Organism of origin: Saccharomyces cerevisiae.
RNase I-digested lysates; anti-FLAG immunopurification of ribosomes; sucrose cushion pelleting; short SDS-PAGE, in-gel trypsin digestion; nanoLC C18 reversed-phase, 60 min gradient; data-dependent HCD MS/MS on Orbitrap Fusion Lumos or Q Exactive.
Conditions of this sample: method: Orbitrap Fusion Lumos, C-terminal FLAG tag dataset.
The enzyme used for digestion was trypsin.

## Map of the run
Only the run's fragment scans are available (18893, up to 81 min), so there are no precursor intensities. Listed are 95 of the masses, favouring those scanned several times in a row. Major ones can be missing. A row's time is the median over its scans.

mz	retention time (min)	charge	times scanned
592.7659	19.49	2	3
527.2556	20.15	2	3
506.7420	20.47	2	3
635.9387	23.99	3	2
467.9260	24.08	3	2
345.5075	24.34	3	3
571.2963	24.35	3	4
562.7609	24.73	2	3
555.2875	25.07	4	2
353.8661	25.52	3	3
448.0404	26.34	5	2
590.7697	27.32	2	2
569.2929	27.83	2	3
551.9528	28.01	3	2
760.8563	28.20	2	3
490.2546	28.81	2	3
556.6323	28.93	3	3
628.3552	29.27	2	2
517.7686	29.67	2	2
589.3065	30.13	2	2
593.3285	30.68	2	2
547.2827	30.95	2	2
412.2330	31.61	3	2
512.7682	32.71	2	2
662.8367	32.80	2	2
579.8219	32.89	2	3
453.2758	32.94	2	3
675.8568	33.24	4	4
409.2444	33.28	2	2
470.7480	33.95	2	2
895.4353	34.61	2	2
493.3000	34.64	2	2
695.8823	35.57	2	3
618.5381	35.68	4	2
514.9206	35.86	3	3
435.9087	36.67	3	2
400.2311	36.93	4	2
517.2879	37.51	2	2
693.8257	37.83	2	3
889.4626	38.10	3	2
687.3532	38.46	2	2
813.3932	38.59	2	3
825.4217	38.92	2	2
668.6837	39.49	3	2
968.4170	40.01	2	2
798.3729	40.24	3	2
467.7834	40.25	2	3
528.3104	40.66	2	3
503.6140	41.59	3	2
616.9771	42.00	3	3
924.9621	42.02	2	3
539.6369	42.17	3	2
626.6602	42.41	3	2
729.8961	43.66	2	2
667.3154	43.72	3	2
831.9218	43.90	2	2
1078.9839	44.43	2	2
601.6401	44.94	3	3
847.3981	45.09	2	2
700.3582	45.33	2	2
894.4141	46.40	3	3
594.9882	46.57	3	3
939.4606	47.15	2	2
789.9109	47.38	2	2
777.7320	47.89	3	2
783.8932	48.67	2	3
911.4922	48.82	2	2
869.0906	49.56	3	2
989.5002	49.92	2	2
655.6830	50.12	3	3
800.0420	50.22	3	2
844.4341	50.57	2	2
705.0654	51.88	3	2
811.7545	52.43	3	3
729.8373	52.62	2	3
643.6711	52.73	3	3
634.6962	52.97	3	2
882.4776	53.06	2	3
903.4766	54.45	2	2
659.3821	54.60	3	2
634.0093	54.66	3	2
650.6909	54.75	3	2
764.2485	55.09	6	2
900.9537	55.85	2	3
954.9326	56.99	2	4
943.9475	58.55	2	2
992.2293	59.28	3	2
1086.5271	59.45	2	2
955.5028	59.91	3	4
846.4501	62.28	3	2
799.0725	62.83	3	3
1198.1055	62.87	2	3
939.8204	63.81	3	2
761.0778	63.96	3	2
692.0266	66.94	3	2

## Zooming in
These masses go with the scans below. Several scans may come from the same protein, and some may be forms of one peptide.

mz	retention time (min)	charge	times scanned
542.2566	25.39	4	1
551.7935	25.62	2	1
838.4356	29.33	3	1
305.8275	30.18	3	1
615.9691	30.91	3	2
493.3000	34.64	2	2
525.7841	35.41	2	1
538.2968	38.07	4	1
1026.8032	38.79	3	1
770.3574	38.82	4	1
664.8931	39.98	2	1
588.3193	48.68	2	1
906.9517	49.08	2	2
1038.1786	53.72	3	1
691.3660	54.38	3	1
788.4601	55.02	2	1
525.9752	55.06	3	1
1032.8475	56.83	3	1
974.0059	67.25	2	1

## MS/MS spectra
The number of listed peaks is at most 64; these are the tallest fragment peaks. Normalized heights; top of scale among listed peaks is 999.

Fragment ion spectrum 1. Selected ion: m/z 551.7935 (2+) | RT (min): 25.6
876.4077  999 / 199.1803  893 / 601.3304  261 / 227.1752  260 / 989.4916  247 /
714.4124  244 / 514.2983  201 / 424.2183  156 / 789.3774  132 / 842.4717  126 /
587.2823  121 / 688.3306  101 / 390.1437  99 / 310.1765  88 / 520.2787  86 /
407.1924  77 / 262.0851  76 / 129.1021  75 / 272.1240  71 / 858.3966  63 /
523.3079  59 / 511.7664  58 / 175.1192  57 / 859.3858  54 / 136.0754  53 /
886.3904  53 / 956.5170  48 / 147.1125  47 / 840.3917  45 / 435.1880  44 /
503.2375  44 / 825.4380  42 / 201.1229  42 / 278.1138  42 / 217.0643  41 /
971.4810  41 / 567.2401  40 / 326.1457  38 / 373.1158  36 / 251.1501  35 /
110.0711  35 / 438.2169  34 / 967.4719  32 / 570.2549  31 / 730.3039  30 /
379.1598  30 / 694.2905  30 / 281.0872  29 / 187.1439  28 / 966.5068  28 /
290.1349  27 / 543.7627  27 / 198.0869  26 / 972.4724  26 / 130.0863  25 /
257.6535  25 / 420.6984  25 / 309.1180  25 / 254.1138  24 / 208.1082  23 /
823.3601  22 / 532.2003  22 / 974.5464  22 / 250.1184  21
Assignment: ILSTTYNYK
Reliability: confident
Interpreted peaks: 129.1021: y1-H2O | 130.0863: y1-NH3 | 136.0754: imm Y | 147.1125: y1 | 199.1803: a2 | 201.1229: internal-LS | 227.1752: b2 | 250.1184: internal-YN-CO | 272.1240: internal-STT-H2O | 278.1138: internal-YN | 290.1349: internal-STT | 310.1765: y2 | 379.1598: internal-TYN | 407.1924: y3-NH3 | 424.2183: y3 | 570.2549: y4-NH3 | 587.2823: y4 | 688.3306: y5 | 789.3774: y6 | 858.3966: y7-H2O | 859.3858: y7-NH3 | 876.4077: y7 | 971.4810: y8-H2O | 972.4724: y8-NH3 | 989.4916: y8

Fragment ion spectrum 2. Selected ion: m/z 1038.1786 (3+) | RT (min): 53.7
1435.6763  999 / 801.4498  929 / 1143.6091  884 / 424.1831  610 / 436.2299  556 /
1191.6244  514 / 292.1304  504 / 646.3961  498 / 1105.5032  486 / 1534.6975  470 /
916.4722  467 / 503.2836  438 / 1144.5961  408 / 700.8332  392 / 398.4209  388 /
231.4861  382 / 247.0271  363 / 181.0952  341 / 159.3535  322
Assignment: TKGDGM(+15.99)TSAVASIGSIYQWNLDGLQQLDK
Reliability: possible
Interpreted peaks: 424.1831: b9-H2O^2 | 503.2836: y4 | 801.4498: y7 | 916.4722: y8 | 1105.5032: b12-NH3 | 1143.6091: y10

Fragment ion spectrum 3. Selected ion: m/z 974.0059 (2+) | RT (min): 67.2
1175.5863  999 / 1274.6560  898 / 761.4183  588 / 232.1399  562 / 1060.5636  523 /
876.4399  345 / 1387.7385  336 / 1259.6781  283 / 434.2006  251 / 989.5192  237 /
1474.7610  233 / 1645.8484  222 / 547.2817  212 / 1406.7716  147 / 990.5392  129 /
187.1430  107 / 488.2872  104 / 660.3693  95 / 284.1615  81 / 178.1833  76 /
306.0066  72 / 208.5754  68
Assignment: STIGNSLVDALDTLISDGR
Reliability: confident
Interpreted peaks: 232.1399: y2 | 284.1615: b3-H2O | 434.2006: y4 | 547.2817: y5 | 660.3693: y6 | 761.4183: y7 | 876.4399: y8 | 989.5192: y9 | 1060.5636: y10 | 1175.5863: y11 | 1274.6560: y12 | 1387.7385: y13 | 1474.7610: y14 | 1645.8484: y16

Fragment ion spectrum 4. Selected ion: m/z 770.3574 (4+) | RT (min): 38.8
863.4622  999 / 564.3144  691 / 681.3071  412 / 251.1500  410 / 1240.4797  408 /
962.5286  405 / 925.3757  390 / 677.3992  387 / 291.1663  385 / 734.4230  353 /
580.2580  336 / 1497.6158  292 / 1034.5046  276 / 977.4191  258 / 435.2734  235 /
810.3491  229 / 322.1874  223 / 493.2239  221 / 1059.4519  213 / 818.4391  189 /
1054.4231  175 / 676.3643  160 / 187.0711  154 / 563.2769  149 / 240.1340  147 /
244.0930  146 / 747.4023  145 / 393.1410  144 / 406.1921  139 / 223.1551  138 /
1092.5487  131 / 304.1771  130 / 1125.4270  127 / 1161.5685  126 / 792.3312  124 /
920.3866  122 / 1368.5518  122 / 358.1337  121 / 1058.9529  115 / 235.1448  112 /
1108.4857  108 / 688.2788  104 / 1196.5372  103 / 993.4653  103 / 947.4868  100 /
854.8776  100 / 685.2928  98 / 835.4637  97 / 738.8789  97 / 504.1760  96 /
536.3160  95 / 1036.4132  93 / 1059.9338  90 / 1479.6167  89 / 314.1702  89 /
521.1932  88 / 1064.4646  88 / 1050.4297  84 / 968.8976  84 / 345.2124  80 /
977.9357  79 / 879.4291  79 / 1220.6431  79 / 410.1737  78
Assignment: HLALEIGEVYNDQVEKDAEDETSSDGSK
Reliability: confident
Interpreted peaks: 187.0711: internal-GE | 223.1551: a2 | 244.0930: internal-DQ | 251.1500: b2 | 291.1663: y3 | 304.1771: b3-H2O | 314.1702: internal-ALE | 322.1874: b3 | 358.1337: internal-NDQ | 393.1410: internal-YND | 406.1921: y4 | 435.2734: b4 | 493.2239: y5 | 536.3160: a5 | 564.3144: b5 | 580.2580: y6 | 677.3992: b6 | 681.3071: y7 | 734.4230: b7 | 792.3312: y8-H2O | 810.3491: y8 | 835.4637: a8 | 863.4622: b8 | 920.3866: y17^2 | 925.3757: y9 | 962.5286: b9 | 968.8976: y18-NH3^2 | 977.4191: y18^2 | 1036.4132: y10-H2O | 1050.4297: y19-NH3^2 | 1054.4231: y10 | 1058.9529: y19^2 | 1059.4519: y19^2 M+1 | 1108.4857: y20^2 | 1240.4797: y12 | 1479.6167: y14-H2O | 1497.6158: y14

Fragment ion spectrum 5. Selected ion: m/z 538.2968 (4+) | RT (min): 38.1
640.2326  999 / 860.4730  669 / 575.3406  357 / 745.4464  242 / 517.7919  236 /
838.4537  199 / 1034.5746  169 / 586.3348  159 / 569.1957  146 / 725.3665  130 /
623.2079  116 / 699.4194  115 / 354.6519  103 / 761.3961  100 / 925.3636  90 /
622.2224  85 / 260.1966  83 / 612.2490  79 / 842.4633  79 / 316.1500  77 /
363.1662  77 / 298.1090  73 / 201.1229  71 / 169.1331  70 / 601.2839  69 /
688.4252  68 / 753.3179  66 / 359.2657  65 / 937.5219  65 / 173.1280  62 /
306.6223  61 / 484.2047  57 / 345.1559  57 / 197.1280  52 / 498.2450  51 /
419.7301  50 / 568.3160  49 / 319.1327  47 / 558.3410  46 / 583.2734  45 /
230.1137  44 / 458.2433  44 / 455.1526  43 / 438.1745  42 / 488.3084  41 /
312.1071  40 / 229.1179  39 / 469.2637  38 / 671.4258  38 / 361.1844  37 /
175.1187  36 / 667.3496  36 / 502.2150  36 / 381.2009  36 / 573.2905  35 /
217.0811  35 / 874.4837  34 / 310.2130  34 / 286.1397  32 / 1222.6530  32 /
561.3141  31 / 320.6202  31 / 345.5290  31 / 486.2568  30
Assignment: KITGWITQSTPVLLNHGER
Reliability: confident
Interpreted peaks: 175.1187: y1 | 286.1397: internal-STP | 310.2130: internal-PVL | 345.1559: internal-TGW | 345.5290: y9^3 | 361.1844: y3 | 419.7301: y7^2 | 438.1745: internal-NHGE | 458.2433: internal-ITGW | 469.2637: y8^2 | 498.2450: y4 | 517.7919: y9^2 | 558.3410: a5 | 568.3160: y10^2 | 586.3348: b5 | 667.3496: y12-NH3^2 | 671.4258: a6 | 699.4194: b6 | 725.3665: y6 | 838.4537: y7 | 937.5219: y8 | 1034.5746: y9 | 1222.6530: y11

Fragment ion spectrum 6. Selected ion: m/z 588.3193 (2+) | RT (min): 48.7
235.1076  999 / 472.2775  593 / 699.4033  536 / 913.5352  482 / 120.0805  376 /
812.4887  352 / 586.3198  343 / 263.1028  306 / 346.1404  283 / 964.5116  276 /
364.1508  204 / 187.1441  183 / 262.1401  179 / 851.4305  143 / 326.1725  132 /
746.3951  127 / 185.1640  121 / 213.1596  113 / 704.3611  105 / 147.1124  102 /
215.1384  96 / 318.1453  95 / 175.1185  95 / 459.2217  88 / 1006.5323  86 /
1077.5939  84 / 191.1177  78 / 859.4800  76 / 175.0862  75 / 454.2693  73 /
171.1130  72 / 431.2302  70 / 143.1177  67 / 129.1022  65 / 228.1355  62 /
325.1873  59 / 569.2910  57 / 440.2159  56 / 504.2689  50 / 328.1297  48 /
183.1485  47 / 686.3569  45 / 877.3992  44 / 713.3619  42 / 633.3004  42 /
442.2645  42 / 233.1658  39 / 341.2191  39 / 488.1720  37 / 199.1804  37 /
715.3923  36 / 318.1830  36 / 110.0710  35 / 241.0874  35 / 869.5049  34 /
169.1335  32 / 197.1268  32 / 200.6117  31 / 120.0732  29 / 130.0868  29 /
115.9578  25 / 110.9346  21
Assignment: DFTLLNPLDK
Reliability: confident
Interpreted peaks: 120.0805: imm F | 129.1022: y1-H2O | 130.0868: y1-NH3 | 147.1124: y1 | 187.1441: internal-TL-CO | 197.1268: internal-TL-H2O | 215.1384: internal-TL | 228.1355: internal-LN | 235.1076: a2 | 262.1401: y2 | 263.1028: b2 | 325.1873: internal-LNP | 326.1725: internal-PLD | 341.2191: internal-LLN | 346.1404: b3-H2O | 364.1508: b3 | 440.2159: internal-NPLD | 442.2645: internal-TLLN | 454.2693: y4-H2O | 459.2217: b4-H2O | 472.2775: y4 | 569.2910: y5-NH3 | 586.3198: y5 | 686.3569: b6-H2O | 699.4033: y6 | 704.3611: b6 | 812.4887: y7 | 913.5352: y8

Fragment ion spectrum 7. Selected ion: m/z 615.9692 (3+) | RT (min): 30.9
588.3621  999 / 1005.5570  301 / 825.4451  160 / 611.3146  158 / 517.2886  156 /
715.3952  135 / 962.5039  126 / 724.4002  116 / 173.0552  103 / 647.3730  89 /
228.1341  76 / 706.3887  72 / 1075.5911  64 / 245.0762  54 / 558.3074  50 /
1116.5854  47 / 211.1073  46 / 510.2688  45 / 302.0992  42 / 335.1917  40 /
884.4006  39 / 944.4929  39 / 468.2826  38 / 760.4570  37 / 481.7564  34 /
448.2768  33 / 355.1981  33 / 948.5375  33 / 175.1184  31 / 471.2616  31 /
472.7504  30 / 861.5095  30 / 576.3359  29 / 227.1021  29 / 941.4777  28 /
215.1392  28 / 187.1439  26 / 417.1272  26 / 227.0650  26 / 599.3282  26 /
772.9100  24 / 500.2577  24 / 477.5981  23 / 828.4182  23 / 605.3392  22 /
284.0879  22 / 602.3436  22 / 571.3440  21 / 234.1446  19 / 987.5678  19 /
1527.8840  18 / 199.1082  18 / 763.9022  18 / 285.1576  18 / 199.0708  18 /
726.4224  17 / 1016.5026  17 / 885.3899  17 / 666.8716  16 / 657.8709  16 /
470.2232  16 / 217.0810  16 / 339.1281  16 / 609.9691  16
Assignment: GDEDPEKLHTLTTSFR
Reliability: confident
Interpreted peaks: 173.0552: b2 | 175.1184: y1 | 284.0879: b3-H2O | 302.0992: b3 | 355.1981: internal-PEK | 417.1272: b4 | 468.2826: internal-PEKL | 470.2232: internal-DPEK | 472.7504: y8-H2O^2 | 481.7564: y8^2 | 510.2688: y4 | 602.3436: y10^2 | 605.3392: internal-PEKLH | 609.9691: parent-H2O^3 | 611.3146: y5 | 657.8709: y11-H2O^2 | 666.8716: y11^2 | 706.3887: y6-H2O | 715.3952: y12^2 | 724.4002: y6 | 763.9022: y13-H2O^2 | 772.9100: y13^2 | 825.4451: y7 | 828.4182: y14-H2O^2 | 884.4006: b8 | 944.4929: y8-H2O | 962.5039: y8 | 1075.5911: y9

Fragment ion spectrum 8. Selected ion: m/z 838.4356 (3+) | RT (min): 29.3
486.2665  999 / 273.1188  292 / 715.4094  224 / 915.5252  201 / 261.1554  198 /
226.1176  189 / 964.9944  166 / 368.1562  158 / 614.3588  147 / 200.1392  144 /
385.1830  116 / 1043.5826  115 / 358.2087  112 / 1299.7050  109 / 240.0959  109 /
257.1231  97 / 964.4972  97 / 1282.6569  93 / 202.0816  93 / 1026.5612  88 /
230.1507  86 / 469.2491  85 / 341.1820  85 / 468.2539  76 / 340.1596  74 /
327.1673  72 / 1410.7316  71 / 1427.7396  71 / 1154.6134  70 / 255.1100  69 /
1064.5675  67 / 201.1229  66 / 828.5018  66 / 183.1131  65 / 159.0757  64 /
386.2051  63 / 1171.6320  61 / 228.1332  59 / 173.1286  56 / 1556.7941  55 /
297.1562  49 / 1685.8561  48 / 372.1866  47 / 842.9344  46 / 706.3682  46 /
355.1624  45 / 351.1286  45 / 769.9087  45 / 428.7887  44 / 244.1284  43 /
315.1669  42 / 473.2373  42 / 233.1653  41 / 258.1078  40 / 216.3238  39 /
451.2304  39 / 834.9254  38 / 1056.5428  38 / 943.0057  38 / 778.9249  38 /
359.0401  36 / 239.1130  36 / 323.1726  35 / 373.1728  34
Assignment: ASNISLGSVEQQQQQSITKPQNK
Reliability: confident
Interpreted peaks: 159.0757: b2 | 173.1286: internal-IS-CO | 183.1131: internal-IS-H2O | 200.1392: internal-NI-CO | 201.1229: internal-IS | 202.0816: internal-SN | 226.1176: internal-PQ | 228.1332: internal-NI | 230.1507: internal-TK | 240.0959: internal-EQ-H2O | 244.1284: y2-NH3 | 255.1100: b3-H2O | 257.1231: internal-QQ | 258.1078: internal-EQ | 261.1554: y2 | 273.1188: b3 | 297.1562: internal-SNI-H2O | 315.1669: internal-SNI | 340.1596: internal-PQN | 358.2087: y6^2 | 372.1866: y3-NH3 | 373.1728: internal-GSVE | 385.1830: internal-QQQ | 386.2051: b4 | 468.2539: y4-H2O | 469.2491: y4-NH3 | 473.2373: b5 | 486.2665: y4 | 614.3588: y5 | 715.4094: y6 | 769.9087: y13-NH3^2 | 828.5018: y7 | 842.9344: y14^2 | 915.5252: y8 | 964.4972: y17^2 | 964.9944: y17^2 M+1 | 1026.5612: y9-NH3 | 1043.5826: y9 | 1064.5675: y19^2 | 1154.6134: y10-NH3 | 1171.6320: y10 | 1282.6569: y11-NH3 | 1299.7050: y11 | 1410.7316: y12-NH3 | 1427.7396: y12

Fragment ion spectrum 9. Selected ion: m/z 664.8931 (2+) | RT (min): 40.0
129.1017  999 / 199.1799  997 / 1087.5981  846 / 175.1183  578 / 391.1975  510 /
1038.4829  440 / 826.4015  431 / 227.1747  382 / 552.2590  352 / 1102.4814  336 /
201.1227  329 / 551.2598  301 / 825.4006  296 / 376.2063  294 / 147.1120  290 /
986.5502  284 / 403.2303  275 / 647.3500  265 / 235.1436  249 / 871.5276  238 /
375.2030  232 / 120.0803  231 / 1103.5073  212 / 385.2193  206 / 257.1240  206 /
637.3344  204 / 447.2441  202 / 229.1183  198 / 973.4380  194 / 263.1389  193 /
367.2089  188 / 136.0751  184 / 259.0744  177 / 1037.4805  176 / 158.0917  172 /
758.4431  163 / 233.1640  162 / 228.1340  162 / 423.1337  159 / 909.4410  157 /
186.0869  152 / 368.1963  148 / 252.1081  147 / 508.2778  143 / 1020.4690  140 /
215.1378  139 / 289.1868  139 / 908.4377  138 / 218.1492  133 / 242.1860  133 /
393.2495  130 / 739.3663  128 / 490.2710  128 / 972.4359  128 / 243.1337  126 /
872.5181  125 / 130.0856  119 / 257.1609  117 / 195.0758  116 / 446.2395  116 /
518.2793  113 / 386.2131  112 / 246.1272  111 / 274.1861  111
Assignment: LKTDLELLVER
Reliability: probable
Next best: LKTDLELLEVR (unlikely)
The order of two neighbouring residues is in doubt.
Interpreted peaks, taking the likeliest candidate: 158.0917: y1-NH3 | 175.1183: y1 | 242.1860: b2 | 385.2193: y3-H2O | 403.2303: y3 | 758.4431: y6 | 871.5276: y7 | 986.5502: y8 | 1087.5981: y9

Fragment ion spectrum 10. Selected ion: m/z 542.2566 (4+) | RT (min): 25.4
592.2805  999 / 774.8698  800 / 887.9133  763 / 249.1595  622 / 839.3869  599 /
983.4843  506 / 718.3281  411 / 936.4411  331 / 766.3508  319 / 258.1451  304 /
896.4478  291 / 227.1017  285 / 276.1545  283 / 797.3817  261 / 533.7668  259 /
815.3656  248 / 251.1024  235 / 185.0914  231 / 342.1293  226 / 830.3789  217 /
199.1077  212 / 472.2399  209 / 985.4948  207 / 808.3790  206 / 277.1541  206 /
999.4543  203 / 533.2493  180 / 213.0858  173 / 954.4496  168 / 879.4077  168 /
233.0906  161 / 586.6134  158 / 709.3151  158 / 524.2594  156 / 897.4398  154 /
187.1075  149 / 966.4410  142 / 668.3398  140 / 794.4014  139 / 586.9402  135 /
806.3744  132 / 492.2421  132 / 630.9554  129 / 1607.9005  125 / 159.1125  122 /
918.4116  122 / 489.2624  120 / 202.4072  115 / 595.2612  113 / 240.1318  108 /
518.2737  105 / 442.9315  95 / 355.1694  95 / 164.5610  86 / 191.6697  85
Assignment: IYDPELMRQEDEENKEK
Reliability: probable
Interpreted peaks: 185.0914: internal-DP-CO | 199.1077: internal-PE-CO | 213.0858: internal-DP | 227.1017: internal-PE | 249.1595: a2 | 258.1451: y2-H2O | 276.1545: y2 | 277.1541: b2 | 342.1293: internal-DPE | 592.2805: y14^3 | 630.9554: b15^3 | 709.3151: y11-H2O^2 | 718.3281: y11^2 | 766.3508: y12-NH3^2 | 774.8698: y12^2 | 830.3789: y13-H2O^2 | 839.3869: y13^2 | 879.4077: y14-NH3^2 | 887.9133: y14^2

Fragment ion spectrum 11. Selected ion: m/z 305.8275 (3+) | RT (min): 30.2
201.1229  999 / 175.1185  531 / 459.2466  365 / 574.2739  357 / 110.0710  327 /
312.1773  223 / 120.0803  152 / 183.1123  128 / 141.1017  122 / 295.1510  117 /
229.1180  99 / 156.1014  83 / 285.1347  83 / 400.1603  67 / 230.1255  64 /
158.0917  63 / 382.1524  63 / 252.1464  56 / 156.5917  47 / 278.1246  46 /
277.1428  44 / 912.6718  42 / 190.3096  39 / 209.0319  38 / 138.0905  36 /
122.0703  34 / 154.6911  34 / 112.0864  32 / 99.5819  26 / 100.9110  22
Assignment: IDLDFHR
Reliability: confident
Interpreted peaks: 110.0710: imm H | 112.0864: imm R-NH3 | 120.0803: imm F | 156.5917: y2^2 | 158.0917: y1-NH3 | 175.1185: y1 | 201.1229: a2 | 229.1180: b2 | 230.1255: y3^2 | 285.1347: internal-FH | 295.1510: y2-NH3 | 312.1773: y2 | 400.1603: internal-DFH | 459.2466: y3 | 574.2739: y4

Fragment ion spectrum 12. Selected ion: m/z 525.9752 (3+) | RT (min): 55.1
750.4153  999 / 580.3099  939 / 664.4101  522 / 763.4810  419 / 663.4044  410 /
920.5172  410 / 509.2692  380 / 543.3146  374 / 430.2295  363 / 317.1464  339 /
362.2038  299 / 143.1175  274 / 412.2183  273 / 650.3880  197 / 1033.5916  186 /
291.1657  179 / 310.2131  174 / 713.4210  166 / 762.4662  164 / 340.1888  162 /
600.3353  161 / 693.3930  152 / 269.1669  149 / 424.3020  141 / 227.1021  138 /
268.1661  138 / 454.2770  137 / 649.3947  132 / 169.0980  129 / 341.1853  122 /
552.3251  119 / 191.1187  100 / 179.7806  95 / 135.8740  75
Assignment: ISSAAILGLGIAFAGSK
Reliability: confident
Interpreted peaks: 291.1657: y3 | 317.1464: internal-SSAA | 341.1853: b4-H2O | 362.2038: y4 | 412.2183: b5-H2O | 430.2295: b5 | 509.2692: y5 | 543.3146: b6 | 580.3099: y6 | 693.3930: y7 | 713.4210: b8 | 750.4153: y8 | 920.5172: y10

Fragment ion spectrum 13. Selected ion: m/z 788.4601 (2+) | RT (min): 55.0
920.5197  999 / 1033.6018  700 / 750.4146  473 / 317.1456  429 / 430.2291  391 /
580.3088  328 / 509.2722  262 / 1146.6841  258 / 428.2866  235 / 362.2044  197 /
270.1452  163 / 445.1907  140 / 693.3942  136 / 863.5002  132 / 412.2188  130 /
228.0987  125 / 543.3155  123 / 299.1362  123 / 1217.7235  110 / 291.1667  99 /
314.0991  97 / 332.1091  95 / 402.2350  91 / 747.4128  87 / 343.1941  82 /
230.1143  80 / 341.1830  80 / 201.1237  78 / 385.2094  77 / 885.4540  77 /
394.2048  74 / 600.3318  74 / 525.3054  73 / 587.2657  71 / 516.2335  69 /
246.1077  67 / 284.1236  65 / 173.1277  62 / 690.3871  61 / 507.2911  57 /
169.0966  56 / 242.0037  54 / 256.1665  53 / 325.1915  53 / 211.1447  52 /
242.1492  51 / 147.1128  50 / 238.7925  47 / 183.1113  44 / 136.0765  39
The same neutral mass as scan 12, at another charge and at about the same time. Shared peaks include that scan's b6, y3, y4, y5, y6, y7, y8 and y10.
Assignment: ISSAAILGLGIAFAGSK
Reliability: confident
Interpreted peaks: 147.1128: y1 | 173.1277: a2 | 183.1113: b2-H2O | 201.1237: b2 | 228.0987: internal-SSA-H2O | 230.1143: internal-SAA | 242.1492: internal-GIA | 246.1077: internal-SSA | 256.1665: internal-AAI | 270.1452: b3-H2O | 291.1667: y3 | 317.1456: internal-SSAA | 341.1830: b4-H2O | 362.2044: y4 | 402.2350: a5 | 412.2188: b5-H2O | 430.2291: b5 | 509.2722: y5 | 525.3054: b6-H2O | 543.3155: b6 | 580.3088: y6 | 693.3942: y7 | 750.4146: y8 | 863.5002: y9 | 920.5197: y10 | 1033.6018: y11 | 1146.6841: y12 | 1217.7235: y13

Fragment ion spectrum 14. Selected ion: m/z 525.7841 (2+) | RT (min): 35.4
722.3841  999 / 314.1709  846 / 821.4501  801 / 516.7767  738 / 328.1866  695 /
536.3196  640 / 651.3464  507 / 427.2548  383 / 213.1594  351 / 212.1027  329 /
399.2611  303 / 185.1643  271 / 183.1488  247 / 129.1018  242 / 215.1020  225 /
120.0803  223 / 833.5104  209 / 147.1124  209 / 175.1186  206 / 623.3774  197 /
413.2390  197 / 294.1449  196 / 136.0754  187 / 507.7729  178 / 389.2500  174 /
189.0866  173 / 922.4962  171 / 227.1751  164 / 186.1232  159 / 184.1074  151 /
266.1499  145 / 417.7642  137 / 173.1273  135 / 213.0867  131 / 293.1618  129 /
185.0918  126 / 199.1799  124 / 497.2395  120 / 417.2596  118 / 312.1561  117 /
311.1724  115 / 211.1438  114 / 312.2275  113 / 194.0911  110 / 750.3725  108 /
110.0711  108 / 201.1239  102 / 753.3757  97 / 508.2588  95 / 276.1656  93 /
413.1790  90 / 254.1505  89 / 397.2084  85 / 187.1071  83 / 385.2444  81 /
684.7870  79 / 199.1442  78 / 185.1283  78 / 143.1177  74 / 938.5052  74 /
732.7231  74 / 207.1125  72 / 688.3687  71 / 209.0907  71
Assignment: QTVADFITR
Reliability: confident
Interpreted peaks: 120.0803: imm F | 175.1186: y1 | 212.1027: b2-H2O | 213.0867: b2-NH3 | 276.1656: y2 | 311.1724: b3-H2O | 312.1561: b3-NH3 | 389.2500: y3 | 497.2395: b5-H2O | 516.7767: parent-H2O^2 | 536.3196: y4 | 651.3464: y5 | 722.3841: y6 | 821.4501: y7 | 922.4962: y8

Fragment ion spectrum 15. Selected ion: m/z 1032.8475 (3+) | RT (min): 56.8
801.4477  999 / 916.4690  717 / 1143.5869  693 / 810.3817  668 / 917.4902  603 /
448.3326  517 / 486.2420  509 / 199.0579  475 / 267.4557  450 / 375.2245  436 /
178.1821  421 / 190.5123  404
Assignment: TKGDGMTSAVASIGSIYQWNLDGLQQLDK
Reliability: possible
Interpreted peaks: 375.2245: y3 | 801.4477: y7 | 916.4690: y8 | 1143.5869: y10

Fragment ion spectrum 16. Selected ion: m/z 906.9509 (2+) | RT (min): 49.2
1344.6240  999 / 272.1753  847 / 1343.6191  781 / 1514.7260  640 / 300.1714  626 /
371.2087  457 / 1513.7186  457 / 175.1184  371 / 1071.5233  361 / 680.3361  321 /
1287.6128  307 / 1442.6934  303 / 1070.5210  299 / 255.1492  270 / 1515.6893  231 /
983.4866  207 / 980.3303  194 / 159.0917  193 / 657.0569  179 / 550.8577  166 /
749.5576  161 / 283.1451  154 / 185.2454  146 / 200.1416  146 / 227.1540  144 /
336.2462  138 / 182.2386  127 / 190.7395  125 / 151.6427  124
Assignment: WLAVGSESGFVNLYDR
Reliability: probable
Interpreted peaks: 159.0917: imm W | 175.1184: y1 | 272.1753: a2 | 300.1714: b2 | 371.2087: b3 | 680.3361: y5 | 983.4866: y8 | 1070.5210: y9 | 1071.5233: y9 M+1 | 1343.6191: y12 | 1344.6240: y12 M+1 | 1442.6934: y13 | 1513.7186: y14 | 1514.7260: y14 M+1

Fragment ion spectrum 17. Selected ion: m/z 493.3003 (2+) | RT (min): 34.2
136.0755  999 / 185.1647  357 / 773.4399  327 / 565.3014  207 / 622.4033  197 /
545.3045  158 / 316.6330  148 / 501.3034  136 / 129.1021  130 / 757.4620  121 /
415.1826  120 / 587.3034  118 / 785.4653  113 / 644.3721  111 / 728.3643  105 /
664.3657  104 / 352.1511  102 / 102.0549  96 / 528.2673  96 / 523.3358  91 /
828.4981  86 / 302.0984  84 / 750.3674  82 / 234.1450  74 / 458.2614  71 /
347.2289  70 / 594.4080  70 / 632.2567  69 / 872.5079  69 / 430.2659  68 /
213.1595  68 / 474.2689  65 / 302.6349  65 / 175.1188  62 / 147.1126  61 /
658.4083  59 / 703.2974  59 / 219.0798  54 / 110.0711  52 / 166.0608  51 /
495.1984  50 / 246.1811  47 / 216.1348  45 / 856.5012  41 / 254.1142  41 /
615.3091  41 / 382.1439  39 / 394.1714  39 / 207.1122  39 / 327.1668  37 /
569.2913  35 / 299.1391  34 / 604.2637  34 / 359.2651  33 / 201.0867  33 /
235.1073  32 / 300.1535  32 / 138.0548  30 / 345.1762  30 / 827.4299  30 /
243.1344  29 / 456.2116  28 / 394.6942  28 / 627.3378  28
Assignment: LVDGELLVK
Reliability: confident
Interpreted peaks: 102.0549: imm E | 129.1021: y1-H2O | 147.1126: y1 | 185.1647: a2 | 213.1595: b2 | 246.1811: y2 | 359.2651: y3 | 627.3378: b6 | 658.4083: y6 | 773.4399: y7 | 872.5079: y8

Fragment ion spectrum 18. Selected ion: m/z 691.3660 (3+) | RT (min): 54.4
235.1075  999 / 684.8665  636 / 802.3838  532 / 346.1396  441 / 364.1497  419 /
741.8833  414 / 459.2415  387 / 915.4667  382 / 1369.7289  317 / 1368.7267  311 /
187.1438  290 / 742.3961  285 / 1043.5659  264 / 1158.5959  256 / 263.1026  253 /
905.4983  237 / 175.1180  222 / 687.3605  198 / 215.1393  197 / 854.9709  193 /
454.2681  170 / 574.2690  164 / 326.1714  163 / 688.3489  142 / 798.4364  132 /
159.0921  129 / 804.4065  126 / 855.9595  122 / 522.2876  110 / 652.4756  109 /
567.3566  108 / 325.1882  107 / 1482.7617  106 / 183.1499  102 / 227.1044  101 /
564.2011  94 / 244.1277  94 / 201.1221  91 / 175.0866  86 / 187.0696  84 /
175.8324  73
Compared with scan 6, the neutral mass is about 896.45 Da heavier. The peaks in common include that scan's b2 and b3. Moved by the same mass: that scan's y1 to 1043.5659 (y8 here), y2 to 1158.5959 (y9 here), y4 to 1368.7267 (y11 here), y5 to 1482.7617 (y12 here).
Assignment: DFTLLNPLDKIDLDFHR
Reliability: confident
Interpreted peaks: 175.1180: y1 | 187.1438: internal-TL-CO | 215.1393: internal-TL | 235.1075: a2 | 244.1277: internal-DK | 263.1026: b2 | 325.1882: internal-LNP | 326.1714: internal-PLD | 346.1396: b3-H2O | 364.1497: b3 | 454.2681: internal-PLDK | 459.2415: y3 | 522.2876: y8^2 | 574.2690: y4 | 684.8665: y11^2 | 687.3605: y5 | 741.8833: y12^2 | 798.4364: y13^2 | 802.3838: y6 | 854.9709: y14^2 | 905.4983: y15^2 | 915.4667: y7 | 1043.5659: y8 | 1158.5959: y9 | 1368.7267: y11 | 1369.7289: y11 M+1 | 1482.7617: y12

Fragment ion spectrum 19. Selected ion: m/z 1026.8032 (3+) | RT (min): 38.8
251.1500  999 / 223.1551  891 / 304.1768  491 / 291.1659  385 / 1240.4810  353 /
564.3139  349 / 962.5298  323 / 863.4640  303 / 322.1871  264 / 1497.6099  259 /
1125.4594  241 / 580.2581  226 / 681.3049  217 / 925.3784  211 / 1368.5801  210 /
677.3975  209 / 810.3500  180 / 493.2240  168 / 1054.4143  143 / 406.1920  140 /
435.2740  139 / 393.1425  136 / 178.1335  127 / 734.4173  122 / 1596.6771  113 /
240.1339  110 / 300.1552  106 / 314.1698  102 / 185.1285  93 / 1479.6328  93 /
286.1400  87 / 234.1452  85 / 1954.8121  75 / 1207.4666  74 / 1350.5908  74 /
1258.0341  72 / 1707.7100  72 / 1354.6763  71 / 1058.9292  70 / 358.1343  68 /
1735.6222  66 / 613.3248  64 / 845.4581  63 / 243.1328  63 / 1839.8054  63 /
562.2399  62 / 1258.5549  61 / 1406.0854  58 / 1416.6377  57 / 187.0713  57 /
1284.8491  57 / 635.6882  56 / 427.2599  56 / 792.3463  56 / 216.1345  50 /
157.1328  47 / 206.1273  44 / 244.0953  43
The same neutral mass as scan 4, in a different charge state and at about the same time. Shared peaks include that scan's y6, y7, y8, y9, y10, y12, y14 and y19^2.
Assignment: HLALEIGEVYNDQVEKDAEDETSSDGSK
Reliability: confident
Interpreted peaks: 157.1328: internal-LA-CO | 185.1285: internal-LA | 187.0713: internal-GE | 216.1345: y2-H2O | 223.1551: a2 | 234.1452: y2 | 243.1328: internal-LE | 251.1500: b2 | 286.1400: internal-GEV | 291.1659: y3 | 300.1552: internal-EIG | 304.1768: b3-H2O | 314.1698: internal-ALE | 322.1871: b3 | 358.1343: internal-NDQ | 393.1425: internal-YND | 406.1920: y4 | 435.2740: b4 | 493.2240: y5 | 562.2399: y6-H2O | 564.3139: b5 | 580.2581: y6 | 677.3975: b6 | 681.3049: y7 | 734.4173: b7 | 792.3463: y8-H2O | 810.3500: y8 | 845.4581: b8-H2O | 863.4640: b8 | 925.3784: y9 | 962.5298: b9 | 1054.4143: y10 | 1058.9292: y19^2 | 1125.4594: y11 | 1240.4810: y12 | 1258.0341: y23^2 | 1354.6763: b12 | 1368.5801: y13 | 1497.6099: y14 | 1596.6771: y15 | 1707.7100: y16-NH3

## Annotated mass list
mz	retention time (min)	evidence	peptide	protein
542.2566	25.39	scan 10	IYDPELMRQEDEENKEK	BAP2
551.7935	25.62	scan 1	ILSTTYNYK	UTP18
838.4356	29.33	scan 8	ASNISLGSVEQQQQQSITKPQNK	BEM1
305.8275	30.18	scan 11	IDLDFHR	BAP2 (or a close relative)
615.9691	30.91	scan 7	GDEDPEKLHTLTTSFR	PMT2
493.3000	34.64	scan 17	LVDGELLVK	BEM1
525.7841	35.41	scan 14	QTVADFITR	ALT2
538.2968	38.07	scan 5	KITGWITQSTPVLLNHGER	RPN1
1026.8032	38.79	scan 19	HLALEIGEVYNDQVEKDAEDETSSDGSK	RPN1
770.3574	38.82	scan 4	HLALEIGEVYNDQVEKDAEDETSSDGSK	RPN1
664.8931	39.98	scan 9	LKTDLELLVER	RPN1
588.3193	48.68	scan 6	DFTLLNPLDK	BAP2
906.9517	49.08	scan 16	WLAVGSESGFVNLYDR	UTP18
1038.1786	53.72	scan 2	TKGDGM(+15.99)TSAVASIGSIYQWNLDGLQQLDK (uncertain)	RPN1, if the peptide is right
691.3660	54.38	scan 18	DFTLLNPLDKIDLDFHR	BAP2
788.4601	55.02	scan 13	ISSAAILGLGIAFAGSK	RPN1
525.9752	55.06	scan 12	ISSAAILGLGIAFAGSK	RPN1
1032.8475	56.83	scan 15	TKGDGMTSAVASIGSIYQWNLDGLQQLDK (uncertain)	RPN1, if the peptide is right
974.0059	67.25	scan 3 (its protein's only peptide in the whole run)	STIGNSLVDALDTLISDGR	TOA2 (rests on one peptide)

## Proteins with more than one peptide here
- Scans 1 and 16: 2 peptides of U3 small nucleolar RNA-associated protein 18 (UTP18, P40362). These scans cover residues 211-219 and 481-496 of its 594 residues.
- Scans 4, 5, 9, 12, 13 and 19: 4 peptides of 26S proteasome regulatory subunit RPN1 (RPN1, P38764). These scans cover residues 45-55, 156-183, 485-501 and 944-962 of its 993 residues. Scans 2 and 15 may belong here too.
- Scans 6, 10, 11 and 18: 4 peptides of Leu/Val/Ile amino-acid permease (BAP2, P38084). These scans cover residues 560-576 and 578-594 of its 609 residues. 1 of the peptides could also come from a close relative.
- Scans 8 and 17: 2 peptides of Bud emergence protein 1 (BEM1, P29366). These scans cover residues 251-273 and 277-285 of its 551 residues.